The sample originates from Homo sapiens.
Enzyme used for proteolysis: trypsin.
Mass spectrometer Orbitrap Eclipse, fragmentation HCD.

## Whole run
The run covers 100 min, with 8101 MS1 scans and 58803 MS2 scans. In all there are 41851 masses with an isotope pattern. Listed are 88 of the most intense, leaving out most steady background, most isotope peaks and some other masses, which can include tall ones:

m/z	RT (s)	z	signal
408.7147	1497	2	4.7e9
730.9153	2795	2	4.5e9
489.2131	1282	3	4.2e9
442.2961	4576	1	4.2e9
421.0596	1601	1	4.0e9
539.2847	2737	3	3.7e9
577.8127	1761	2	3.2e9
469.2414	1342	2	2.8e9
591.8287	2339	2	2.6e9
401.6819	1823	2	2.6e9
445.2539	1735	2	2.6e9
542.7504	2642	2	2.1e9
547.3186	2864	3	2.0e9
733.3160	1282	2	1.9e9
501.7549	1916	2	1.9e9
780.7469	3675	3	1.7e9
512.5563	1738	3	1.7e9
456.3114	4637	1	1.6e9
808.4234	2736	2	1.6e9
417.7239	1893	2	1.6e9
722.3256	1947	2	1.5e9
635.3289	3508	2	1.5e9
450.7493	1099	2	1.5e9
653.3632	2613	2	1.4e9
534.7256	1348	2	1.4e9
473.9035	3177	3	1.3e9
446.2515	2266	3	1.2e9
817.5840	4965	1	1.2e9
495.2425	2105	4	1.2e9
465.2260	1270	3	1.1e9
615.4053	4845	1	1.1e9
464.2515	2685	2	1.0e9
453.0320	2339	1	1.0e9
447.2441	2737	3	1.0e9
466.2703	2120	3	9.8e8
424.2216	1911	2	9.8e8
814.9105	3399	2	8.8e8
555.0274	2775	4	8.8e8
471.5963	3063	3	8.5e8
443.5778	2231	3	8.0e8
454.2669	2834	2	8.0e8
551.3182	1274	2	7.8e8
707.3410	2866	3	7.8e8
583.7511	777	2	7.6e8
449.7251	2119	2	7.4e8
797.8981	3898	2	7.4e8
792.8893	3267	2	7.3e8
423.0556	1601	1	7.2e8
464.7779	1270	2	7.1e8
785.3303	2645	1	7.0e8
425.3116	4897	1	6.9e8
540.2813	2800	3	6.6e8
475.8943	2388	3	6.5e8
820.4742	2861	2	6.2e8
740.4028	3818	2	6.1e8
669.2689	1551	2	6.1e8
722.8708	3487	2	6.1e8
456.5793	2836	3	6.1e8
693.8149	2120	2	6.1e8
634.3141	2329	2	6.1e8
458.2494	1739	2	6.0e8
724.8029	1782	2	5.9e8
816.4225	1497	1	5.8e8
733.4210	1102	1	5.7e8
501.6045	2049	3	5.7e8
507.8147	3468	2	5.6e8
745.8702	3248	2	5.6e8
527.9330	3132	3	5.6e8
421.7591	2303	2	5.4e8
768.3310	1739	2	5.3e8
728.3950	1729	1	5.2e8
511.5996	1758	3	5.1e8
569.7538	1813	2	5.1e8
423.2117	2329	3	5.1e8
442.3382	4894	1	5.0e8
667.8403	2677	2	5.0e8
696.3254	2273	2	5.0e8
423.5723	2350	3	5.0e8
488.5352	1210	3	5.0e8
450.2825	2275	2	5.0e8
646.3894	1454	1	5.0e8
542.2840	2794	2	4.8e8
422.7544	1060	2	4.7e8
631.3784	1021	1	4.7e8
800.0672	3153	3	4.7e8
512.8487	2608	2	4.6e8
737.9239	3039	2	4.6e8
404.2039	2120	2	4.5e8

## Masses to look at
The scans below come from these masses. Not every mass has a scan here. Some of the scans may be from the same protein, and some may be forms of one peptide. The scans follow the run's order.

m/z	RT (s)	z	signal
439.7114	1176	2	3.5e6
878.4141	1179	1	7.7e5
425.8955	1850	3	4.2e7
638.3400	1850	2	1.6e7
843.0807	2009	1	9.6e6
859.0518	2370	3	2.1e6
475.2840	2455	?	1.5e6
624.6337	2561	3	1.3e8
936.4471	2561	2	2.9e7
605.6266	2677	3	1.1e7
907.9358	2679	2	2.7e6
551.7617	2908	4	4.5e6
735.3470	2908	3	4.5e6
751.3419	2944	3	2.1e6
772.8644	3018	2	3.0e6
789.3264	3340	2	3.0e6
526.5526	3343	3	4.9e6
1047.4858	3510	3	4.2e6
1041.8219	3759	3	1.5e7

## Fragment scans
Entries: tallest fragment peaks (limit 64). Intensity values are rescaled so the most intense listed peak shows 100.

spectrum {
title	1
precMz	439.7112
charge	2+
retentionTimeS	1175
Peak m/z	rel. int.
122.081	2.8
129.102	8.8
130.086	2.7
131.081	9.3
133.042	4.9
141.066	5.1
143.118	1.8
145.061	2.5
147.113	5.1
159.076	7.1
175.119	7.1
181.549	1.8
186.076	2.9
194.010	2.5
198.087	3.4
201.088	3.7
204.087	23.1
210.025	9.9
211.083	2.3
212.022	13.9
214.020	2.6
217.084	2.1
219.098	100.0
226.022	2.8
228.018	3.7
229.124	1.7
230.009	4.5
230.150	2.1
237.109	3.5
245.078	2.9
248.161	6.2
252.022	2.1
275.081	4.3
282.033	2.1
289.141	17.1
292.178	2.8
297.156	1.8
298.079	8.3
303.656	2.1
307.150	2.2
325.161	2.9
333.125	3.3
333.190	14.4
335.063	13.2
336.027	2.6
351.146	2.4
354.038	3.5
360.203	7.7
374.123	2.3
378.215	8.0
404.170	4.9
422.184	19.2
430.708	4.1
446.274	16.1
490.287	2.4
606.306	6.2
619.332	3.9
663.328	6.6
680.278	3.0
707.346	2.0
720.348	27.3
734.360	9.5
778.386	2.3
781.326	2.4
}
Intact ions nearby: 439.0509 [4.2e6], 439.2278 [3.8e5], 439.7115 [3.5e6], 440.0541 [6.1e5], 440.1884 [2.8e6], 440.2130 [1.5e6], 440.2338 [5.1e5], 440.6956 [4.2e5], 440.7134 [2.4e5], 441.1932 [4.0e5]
Possible identities:
  GTGGC(cam)ISAR - 0.99
Peak assignments:
175.119 → y1 +R
333.190 → y3 +SA
446.274 → y4 +I
606.306 → y5 +C(cam)
303.656 → y5++
663.328 → y6 +G
720.348 → y7 +G
159.076 → b2 +GT
141.066 → b2-H2O
198.087 → b3-H2O
131.081 → a2
430.708 → parent-H2O++
275.081 → int(GGC(cam))
133.042 → C(cam) immonium

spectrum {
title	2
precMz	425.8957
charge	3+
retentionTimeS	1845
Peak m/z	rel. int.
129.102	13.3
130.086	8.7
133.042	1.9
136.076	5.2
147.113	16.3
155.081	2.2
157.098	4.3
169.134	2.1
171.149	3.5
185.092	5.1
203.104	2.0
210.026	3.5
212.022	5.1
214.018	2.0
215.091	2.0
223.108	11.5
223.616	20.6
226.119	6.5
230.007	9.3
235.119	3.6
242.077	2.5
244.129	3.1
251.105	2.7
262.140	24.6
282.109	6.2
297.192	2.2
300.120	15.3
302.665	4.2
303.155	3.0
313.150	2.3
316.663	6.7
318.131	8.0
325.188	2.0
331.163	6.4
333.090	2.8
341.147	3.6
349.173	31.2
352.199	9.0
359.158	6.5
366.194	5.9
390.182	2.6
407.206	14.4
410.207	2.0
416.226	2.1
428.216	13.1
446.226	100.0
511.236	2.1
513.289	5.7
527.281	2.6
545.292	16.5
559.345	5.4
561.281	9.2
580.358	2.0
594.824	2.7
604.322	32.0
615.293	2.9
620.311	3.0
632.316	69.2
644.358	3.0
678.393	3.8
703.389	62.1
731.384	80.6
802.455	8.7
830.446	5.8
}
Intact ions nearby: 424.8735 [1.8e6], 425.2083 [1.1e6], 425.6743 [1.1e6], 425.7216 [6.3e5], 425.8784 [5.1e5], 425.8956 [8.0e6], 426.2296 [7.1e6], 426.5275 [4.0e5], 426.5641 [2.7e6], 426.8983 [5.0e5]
Possible identities:
  SYRPGAVVPSDK - 0.99
Peak assignments:
147.113 → y1 +K
262.140 → y2 +D
349.173 → y3 +S
446.226 → y4 +P
223.616 → y4++
545.292 → y5 +V
644.358 → y6 +V
513.289 → y10++
594.824 → y11++ +Y
251.105 → b2 +SY
407.206 → b3 +R
561.281 → b5 +PG
632.316 → b6 +A
316.663 → b6++
731.384 → b7 +V
366.194 → b7++
830.446 → b8 +V
129.102 → y1-H2O
130.086 → y1-NH3
244.129 → y2-H2O
331.163 → y3-H2O
428.216 → y4-H2O
527.281 → y5-H2O
390.182 → b3-NH3
615.293 → b6-NH3
223.108 → a2
604.322 → a6
703.389 → a7
802.455 → a8
155.081 → int(PG)
157.098 → int(PS-CO)
185.092 → int(PS)
226.119 → int(PGA)
282.109 → int(PSD-H2O)
300.120 → int(PSD)
325.188 → int(PGAV)
136.076 → Y immonium

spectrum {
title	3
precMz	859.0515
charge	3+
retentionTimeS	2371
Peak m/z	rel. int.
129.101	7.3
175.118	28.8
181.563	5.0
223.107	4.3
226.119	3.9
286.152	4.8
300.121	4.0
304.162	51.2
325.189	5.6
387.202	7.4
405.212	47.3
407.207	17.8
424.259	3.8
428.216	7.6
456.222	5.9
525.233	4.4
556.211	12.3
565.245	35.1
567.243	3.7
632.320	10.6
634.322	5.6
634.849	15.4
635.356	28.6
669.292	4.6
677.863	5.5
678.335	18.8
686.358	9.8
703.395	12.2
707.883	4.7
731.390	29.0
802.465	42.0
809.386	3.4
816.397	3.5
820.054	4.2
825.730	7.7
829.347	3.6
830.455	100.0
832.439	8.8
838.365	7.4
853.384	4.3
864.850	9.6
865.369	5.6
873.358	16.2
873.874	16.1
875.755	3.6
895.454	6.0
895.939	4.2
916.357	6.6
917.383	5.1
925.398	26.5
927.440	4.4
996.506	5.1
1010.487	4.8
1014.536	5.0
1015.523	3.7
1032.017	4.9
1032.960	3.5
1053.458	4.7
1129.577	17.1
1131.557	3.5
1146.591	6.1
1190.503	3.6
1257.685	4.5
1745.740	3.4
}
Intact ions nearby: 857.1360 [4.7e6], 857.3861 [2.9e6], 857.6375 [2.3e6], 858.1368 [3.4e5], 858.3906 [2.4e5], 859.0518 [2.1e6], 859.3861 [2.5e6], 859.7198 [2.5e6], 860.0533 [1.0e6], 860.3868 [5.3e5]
Against scan 2, this peptide measures about 1299.47 Da heavier. The peaks in common include scan 2's b3, b6, b7 and b8. Shifted by that mass, divided by the ion's charge: that scan's y4++ to 873.358 (y14++ here).
Possible identities:
  SYRPGAVVPSDKNC(triox)QSC(cam)LC(cam)TER - 0.90
Peak assignments:
175.118 → y1 +R
304.162 → y2 +E
405.212 → y3 +T
565.245 → y4 +C(cam)
678.335 → y5 +L
838.365 → y6 +C(cam)
925.398 → y7 +S
1053.458 → y8 +Q
873.358 → y14++
407.207 → b3 +SYR
632.320 → b6 +PGA
731.390 → b7 +V
830.455 → b8 +V
1014.536 → b10 +PS
1129.577 → b11 +D
1257.685 → b12 +K
686.358 → b13++ +N
286.152 → y2-H2O
387.202 → y3-H2O
864.850 → y14-NH3++
223.107 → a2
703.395 → a7
802.465 → a8
853.384 → parent-NH3+++
226.119 → int(PGA)
300.121 → int(PSD)
325.189 → int(PGAV)
424.259 → int(PGAVV)
428.216 → int(PSDK)

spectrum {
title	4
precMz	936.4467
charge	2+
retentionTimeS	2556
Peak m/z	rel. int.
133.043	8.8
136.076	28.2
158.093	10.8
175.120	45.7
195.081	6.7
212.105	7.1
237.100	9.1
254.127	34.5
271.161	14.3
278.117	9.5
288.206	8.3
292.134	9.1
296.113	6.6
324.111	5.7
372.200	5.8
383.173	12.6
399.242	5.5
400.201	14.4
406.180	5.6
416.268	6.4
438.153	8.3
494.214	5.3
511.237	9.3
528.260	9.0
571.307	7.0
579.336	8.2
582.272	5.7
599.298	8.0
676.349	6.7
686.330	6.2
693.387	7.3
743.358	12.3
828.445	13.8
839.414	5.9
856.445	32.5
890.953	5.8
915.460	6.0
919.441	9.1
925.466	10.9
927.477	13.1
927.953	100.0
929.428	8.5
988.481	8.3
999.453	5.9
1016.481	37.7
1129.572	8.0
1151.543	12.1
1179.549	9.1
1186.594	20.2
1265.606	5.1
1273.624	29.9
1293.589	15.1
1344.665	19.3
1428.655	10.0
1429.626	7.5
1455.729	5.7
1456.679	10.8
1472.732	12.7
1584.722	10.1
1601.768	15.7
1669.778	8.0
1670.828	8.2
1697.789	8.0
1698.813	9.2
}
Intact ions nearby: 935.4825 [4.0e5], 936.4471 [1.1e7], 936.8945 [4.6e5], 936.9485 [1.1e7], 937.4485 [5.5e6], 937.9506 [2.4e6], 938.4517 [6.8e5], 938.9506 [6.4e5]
Possible identities:
  NREQASGLC(cam)YNYQIR - 0.99
Peak assignments:
175.120 → y1 +R
288.206 → y2 +I
416.268 → y3 +Q
579.336 → y4 +Y
693.387 → y5 +N
856.445 → y6 +Y
1016.481 → y7 +C(cam)
1129.572 → y8 +L
1186.594 → y9 +G
1273.624 → y10 +S
1344.665 → y11 +A
1472.732 → y12 +Q
1601.768 → y13 +E
400.201 → b3 +NRE
528.260 → b4 +Q
599.298 → b5 +A
686.330 → b6 +S
743.358 → b7 +G
1179.549 → b10 +LC(cam)Y
1293.589 → b11 +N
1456.679 → b12 +Y
1697.789 → b14 +QI
158.093 → y1-NH3
399.242 → y3-NH3
676.349 → y5-NH3
999.453 → y7-NH3
1584.722 → y13-NH3
254.127 → b2-NH3
383.173 → b3-NH3
511.237 → b4-NH3
582.272 → b5-NH3
839.414 → b8-NH3
372.200 → a3
571.307 → a5
1151.543 → a10
1428.655 → a12
927.953 → parent-NH3++
278.117 → int(YN)
292.134 → int(YQ)
406.180 → int(NYQ)
438.153 → int(C(cam)YN)
494.214 → int(GLC(cam)Y)
136.076 → Y immonium

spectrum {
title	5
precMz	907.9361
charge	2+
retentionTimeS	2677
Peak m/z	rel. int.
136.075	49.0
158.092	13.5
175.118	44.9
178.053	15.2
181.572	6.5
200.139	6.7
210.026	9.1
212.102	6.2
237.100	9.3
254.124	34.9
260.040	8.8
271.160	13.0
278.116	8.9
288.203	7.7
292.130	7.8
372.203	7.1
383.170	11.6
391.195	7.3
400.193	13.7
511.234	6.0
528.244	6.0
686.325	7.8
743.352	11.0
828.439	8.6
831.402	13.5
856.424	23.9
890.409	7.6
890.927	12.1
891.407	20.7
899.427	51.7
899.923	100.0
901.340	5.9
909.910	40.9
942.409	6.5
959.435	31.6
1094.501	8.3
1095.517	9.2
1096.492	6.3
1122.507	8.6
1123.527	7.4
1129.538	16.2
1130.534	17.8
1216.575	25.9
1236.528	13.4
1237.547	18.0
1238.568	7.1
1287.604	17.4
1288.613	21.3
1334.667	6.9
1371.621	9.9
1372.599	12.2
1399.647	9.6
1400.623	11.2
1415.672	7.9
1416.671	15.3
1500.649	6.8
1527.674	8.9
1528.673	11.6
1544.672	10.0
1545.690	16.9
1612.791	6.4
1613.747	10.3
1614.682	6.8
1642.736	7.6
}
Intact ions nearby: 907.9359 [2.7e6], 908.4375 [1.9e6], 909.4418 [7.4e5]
Compared with scan 4, the neutral mass is about 57.02 Da lighter. The peaks in common include scan 4's b3, b6, b7, y1 and y2. Moved by the same mass: that scan's b10 to 1122.507.
Possible identities:
  NREQASGLCYNYQIR - 0.99
Peak assignments:
175.118 → y1 +R
288.203 → y2 +I
1129.538 → y9
1216.575 → y10 +S
1287.604 → y11 +A
1415.672 → y12 +Q
400.193 → b3 +NRE
528.244 → b4 +Q
686.325 → b6 +AS
743.352 → b7 +G
856.424 → b8 +L
959.435 → b9 +C
1122.507 → b10 +Y
1236.528 → b11 +N
1527.674 → b13 +YQ
158.092 → y1-NH3
254.124 → b2-NH3
383.170 → b3-NH3
511.234 → b4-NH3
942.409 → b9-NH3
372.203 → a3
1094.501 → a10
899.427 → parent-NH3++
292.130 → int(YQ)
136.075 → Y immonium
899.923 → parent-NH3++ 13C
1130.534 → y9 13C
1288.613 → y11 13C
1528.673 → b13 13C

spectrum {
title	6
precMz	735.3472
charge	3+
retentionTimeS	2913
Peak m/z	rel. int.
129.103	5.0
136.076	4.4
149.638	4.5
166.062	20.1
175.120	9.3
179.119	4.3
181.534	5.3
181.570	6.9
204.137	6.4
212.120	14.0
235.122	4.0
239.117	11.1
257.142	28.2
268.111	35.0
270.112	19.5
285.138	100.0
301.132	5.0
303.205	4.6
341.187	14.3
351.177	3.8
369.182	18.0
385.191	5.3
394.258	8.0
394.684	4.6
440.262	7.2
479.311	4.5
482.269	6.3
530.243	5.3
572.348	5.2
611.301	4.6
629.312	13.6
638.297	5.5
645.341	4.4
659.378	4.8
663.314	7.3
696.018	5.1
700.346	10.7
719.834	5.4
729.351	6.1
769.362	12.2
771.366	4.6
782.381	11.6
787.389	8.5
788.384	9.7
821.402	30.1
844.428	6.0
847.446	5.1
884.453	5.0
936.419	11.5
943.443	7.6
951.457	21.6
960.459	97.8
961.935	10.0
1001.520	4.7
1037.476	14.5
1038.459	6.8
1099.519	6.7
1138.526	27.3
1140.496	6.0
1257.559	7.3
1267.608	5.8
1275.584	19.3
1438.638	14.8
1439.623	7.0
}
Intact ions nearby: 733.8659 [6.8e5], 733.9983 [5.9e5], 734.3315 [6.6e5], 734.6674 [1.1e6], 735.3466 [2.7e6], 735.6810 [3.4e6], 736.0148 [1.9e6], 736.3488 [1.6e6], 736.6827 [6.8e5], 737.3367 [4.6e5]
Possible identities:
  FHPGDVIYHTTDGTGGCISAR - 0.90
Peak assignments:
175.120 → y1 +R
821.402 → y9
936.419 → y10 +D
1037.476 → y11 +T
1138.526 → y12 +T
1275.584 → y13 +H
638.297 → y13++
1438.638 → y14 +Y
719.834 → y14++
960.459 → y19++
285.138 → b2 +FH
771.366 → b14++
951.457 → y19-H2O++
257.142 → a2
729.351 → parent-H2O+++
235.122 → int(HP)
239.117 → int(HT)
270.112 → int(PGD)
301.132 → int(YH)
369.182 → int(PGDV)
136.076 → Y immonium

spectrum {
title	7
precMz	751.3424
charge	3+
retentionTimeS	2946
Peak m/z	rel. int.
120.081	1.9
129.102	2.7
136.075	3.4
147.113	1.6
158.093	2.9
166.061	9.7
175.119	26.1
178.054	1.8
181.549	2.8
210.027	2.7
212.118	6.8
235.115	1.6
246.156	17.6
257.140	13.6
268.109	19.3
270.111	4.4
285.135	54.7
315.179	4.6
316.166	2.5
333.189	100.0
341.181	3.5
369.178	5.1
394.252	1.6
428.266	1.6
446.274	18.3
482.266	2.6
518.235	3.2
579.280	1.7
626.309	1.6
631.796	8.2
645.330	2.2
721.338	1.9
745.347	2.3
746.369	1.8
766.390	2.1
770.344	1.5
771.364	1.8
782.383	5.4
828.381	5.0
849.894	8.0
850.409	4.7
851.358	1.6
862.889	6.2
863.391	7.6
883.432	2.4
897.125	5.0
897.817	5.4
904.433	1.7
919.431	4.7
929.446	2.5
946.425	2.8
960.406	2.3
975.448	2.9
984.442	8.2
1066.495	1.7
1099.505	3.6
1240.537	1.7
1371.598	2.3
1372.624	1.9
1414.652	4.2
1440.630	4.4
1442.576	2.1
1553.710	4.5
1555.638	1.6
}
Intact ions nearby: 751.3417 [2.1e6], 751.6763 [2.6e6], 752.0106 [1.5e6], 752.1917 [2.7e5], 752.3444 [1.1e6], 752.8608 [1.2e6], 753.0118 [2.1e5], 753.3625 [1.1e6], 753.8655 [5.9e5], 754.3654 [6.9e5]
Relative to scan 6, the neutral mass is about 47.99 Da heavier. Recurring here: that scan's b2, b14++ and y1. Moved by the same mass, divided by the ion's charge: scan 6's y19++ to 984.442.
Possible identities:
  FHPGDVIYHTTDGTGGC(triox)ISAR - 0.90
Peak assignments:
175.119 → y1 +R
246.156 → y2 +A
333.189 → y3 +S
446.274 → y4 +I
849.894 → y16++
984.442 → y19++ +PGD
285.135 → b2 +FH
766.390 → b7
929.446 → b8 +Y
771.364 → b14++
828.381 → b16++ +GG
960.406 → b18++ +C(triox)I
158.093 → y1-NH3
315.179 → y3-H2O
316.166 → y3-NH3
428.266 → y4-H2O
851.358 → y9-H2O
975.448 → y19-H2O++
257.140 → a2
745.347 → parent-H2O+++
270.111 → int(PGD)
369.178 → int(PGDV)
645.330 → int(PGDVIY)
120.081 → F immonium
136.075 → Y immonium

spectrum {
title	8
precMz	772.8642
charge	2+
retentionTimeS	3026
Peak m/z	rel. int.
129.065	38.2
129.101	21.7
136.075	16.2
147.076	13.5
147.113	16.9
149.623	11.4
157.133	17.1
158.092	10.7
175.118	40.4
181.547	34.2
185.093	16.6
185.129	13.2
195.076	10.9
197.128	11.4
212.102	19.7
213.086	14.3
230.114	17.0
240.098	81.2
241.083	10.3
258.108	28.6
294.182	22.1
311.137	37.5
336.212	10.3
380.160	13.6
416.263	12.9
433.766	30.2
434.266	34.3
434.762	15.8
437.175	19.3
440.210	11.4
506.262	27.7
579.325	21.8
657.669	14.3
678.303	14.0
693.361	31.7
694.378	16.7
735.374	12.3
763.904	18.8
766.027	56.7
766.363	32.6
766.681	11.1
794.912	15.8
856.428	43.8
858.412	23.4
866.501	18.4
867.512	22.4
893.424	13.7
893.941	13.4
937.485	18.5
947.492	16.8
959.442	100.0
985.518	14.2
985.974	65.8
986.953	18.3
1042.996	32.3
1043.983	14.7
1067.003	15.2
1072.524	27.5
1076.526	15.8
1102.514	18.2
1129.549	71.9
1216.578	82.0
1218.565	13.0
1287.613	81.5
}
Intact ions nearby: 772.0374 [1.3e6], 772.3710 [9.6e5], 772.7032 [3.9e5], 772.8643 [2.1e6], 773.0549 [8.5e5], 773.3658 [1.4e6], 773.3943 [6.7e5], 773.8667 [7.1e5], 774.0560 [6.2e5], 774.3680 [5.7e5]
Compared with scan 5, this peptide measures about 270.14 Da lighter. The peaks in common include scan 5's y1, y9, y10 and y11. Shifted by that mass: that scan's b4 to 258.108 (b2 here).
Possible identities:
  EQASGLCYNYQIR - 0.99
Peak assignments:
175.118 → y1 +R
416.263 → y3 +QI
579.325 → y4 +Y
693.361 → y5 +N
856.428 → y6 +Y
959.442 → y7 +C
1072.524 → y8 +L
1129.549 → y9 +G
1216.578 → y10 +S
1287.613 → y11 +A
258.108 → b2 +EQ
158.092 → y1-NH3
240.098 → b2-H2O
241.083 → b2-NH3
311.137 → b3-H2O
230.114 → a2
136.075 → Y immonium

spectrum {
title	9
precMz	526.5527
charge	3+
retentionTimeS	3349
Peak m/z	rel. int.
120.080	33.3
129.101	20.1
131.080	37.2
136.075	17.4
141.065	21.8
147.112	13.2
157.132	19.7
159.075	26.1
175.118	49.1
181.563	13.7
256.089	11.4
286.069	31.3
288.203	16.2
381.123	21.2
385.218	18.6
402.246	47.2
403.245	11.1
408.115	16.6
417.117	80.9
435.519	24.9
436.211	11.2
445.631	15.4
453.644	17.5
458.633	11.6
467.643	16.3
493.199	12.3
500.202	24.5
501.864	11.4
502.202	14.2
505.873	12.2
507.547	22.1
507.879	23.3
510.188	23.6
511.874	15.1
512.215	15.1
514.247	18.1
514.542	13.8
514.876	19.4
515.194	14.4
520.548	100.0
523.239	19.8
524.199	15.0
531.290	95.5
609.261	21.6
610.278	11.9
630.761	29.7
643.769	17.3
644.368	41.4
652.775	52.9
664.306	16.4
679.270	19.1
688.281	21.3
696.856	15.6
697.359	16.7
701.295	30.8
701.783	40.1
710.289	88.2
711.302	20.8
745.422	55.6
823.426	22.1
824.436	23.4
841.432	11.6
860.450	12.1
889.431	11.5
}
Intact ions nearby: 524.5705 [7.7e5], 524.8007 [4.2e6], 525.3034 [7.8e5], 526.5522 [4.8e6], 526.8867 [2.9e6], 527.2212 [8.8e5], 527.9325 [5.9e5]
Possible identities:
  GTDSGDFDTLENLR with a calcium ion in place of two protons (+37.947 Da); the site is not settled - 0.90
Peak assignments:
175.118 → y1 +R
288.203 → y2 +L
402.246 → y3 +N
531.290 → y4 +E
644.368 → y5 +L
745.422 → y6 +T
860.450 → y7 +D
609.261 → y10++ +GD(ca)F
652.775 → y11++ +S
435.519 → y11+++
710.289 → y12++ +D
507.547 → y13+++ +T
159.075 → b2 +GT
385.218 → y3-NH3
643.769 → y11-H2O++
701.783 → y12-NH3++
141.065 → b2-H2O
256.089 → b3-H2O
131.080 → a2
520.548 → parent-H2O+++
120.080 → F immonium
507.879 → y13+++ 13C

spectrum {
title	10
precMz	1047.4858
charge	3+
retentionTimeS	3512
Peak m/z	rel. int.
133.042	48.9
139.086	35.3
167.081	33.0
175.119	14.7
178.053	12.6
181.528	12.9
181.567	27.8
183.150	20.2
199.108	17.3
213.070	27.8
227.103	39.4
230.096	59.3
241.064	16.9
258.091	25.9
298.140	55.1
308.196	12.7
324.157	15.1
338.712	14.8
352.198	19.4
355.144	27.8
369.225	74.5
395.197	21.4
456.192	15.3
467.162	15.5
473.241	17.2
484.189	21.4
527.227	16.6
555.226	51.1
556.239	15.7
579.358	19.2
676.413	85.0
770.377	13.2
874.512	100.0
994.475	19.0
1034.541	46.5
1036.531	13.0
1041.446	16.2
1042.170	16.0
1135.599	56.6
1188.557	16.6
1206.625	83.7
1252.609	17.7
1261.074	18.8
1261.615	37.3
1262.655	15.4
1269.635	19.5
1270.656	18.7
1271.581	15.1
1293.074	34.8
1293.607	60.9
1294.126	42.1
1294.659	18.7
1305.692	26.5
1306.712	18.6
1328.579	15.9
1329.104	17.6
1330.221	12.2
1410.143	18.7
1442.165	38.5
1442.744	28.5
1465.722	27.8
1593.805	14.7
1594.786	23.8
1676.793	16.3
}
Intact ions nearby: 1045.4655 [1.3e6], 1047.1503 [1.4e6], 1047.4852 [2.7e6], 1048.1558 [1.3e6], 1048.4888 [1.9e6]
Possible identities:
  C(cam)PPEAPIFDEDKM(ox)Q(deam)C(cam)VATC(cam)PTPPLPPR - 0.70
  C(cam)PPEAPIFDEDKM(ox)QC(cam)VATC(cam)PTPPLPPR via the M+1 peak - 0.25
Either deamidation, or the instrument picked a heavier isotope.
Peak assignments, assuming the first:
175.119 → y1 +R
369.225 → y3 +PP
579.358 → y5 +PL
676.413 → y6 +P
338.712 → y6++
874.512 → y8 +PT
1034.541 → y9 +C(cam)
1135.599 → y10 +T
1206.625 → y11 +A
1305.692 → y12 +V
1465.722 → y13 +C(cam)
1594.786 → y14 +Q(deam)
1188.557 → y20++
1293.607 → y22++ +PI
1329.104 → y23++ +A
1442.165 → y25++ +PE
258.091 → b2 +C(cam)P
355.144 → b3 +P
484.189 → b4 +E
555.226 → b5 +A
352.198 → y3-NH3
133.042 → a1
230.096 → a2
456.192 → a4
527.227 → a5
199.108 → int(PT)
227.103 → int(PE)
298.140 → int(PEA)
308.196 → int(PPL)
324.157 → int(PPE)
473.241 → int(PIFD)

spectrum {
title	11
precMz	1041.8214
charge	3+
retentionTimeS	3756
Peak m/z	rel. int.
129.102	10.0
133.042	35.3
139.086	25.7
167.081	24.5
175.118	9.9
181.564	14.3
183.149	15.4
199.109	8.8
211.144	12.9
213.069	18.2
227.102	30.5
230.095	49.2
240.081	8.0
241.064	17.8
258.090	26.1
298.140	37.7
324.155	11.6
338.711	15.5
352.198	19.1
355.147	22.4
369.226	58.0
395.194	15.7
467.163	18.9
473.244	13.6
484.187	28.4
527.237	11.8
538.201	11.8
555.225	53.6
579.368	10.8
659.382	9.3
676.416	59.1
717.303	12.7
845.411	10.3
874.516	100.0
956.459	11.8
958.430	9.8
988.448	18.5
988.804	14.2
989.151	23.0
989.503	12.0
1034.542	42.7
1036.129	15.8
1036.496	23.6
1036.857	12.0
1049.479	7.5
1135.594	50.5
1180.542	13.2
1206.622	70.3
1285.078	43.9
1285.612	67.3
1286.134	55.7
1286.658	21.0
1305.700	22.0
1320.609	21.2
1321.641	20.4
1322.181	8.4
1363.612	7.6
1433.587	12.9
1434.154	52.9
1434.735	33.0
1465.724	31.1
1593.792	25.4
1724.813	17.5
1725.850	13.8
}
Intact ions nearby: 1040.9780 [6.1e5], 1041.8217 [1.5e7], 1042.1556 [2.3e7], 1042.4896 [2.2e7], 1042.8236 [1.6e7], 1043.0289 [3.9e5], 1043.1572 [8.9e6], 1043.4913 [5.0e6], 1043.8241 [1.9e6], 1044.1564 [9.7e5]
Possible identities:
  C(cam)PPEAPIFDEDKMQC(cam)VATC(cam)PTPPLPPR - 0.99
Peak assignments:
175.118 → y1 +R
369.226 → y3 +PP
579.368 → y5 +PL
676.416 → y6 +P
338.711 → y6++
874.516 → y8 +PT
1034.542 → y9 +C(cam)
1135.594 → y10 +T
1206.622 → y11 +A
1305.700 → y12 +V
1465.724 → y13 +C(cam)
1593.792 → y14 +Q
1724.813 → y15 +M
258.090 → b2 +C(cam)P
355.147 → b3 +P
484.187 → b4 +E
555.225 → b5 +A
352.198 → y3-NH3
659.382 → y6-NH3
240.081 → b2-H2O
133.042 → a1
230.095 → a2
1036.129 → parent-NH3+++
183.149 → int(PI-CO)
199.109 → int(PT)
211.144 → int(PI)
227.102 → int(PE)
298.140 → int(PEA)
324.155 → int(PPE)
395.194 → int(PPEA)
473.244 → int(PIFD)

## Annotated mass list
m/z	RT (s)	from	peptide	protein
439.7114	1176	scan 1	GTGGC(cam)ISAR	MUC5AC
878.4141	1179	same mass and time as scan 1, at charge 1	GTGGC(cam)ISAR	MUC5AC
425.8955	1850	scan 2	SYRPGAVVPSDK	MUC5AC
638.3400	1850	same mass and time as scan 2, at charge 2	SYRPGAVVPSDK	MUC5AC
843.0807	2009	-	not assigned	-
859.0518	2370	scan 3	SYRPGAVVPSDKNC(triox)QSC(cam)LC(cam)TER	MUC5AC
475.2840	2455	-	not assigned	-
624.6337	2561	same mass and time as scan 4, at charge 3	NREQASGLC(cam)YNYQIR	MUC5AC
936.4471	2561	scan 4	NREQASGLC(cam)YNYQIR	MUC5AC
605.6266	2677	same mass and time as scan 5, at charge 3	NREQASGLCYNYQIR	MUC5AC
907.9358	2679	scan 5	NREQASGLCYNYQIR	MUC5AC
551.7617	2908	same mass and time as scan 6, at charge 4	FHPGDVIYHTTDGTGGCISAR	MUC5AC
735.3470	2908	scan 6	FHPGDVIYHTTDGTGGCISAR	MUC5AC
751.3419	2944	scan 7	FHPGDVIYHTTDGTGGC(triox)ISAR	MUC5AC
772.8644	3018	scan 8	EQASGLCYNYQIR	MUC5AC
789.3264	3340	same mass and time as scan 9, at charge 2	GTDSGDFDTLENLR with a calcium ion in place of two protons (+37.947 Da) (unlocalised)	MUC5AC
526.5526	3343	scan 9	GTDSGDFDTLENLR with a calcium ion in place of two protons (+37.947 Da); the site is not settled	MUC5AC
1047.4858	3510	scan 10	C(cam)PPEAPIFDEDKM(ox)Q(deam)C(cam)VATC(cam)PTPPLPPR (uncertain)	MUC5AC
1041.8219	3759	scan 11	C(cam)PPEAPIFDEDKMQC(cam)VATC(cam)PTPPLPPR	MUC5AC

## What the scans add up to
- Scans 1, 2, 3, 4, 5, 6, 7, 8, 9, 10 and 11: 8 peptides of Mucin-5AC (MUC5AC, P98088). These scans cover residues 1210-1236, 1243-1264, 1284-1304, 1401-1414 and 1458-1472 of its 5654 residues.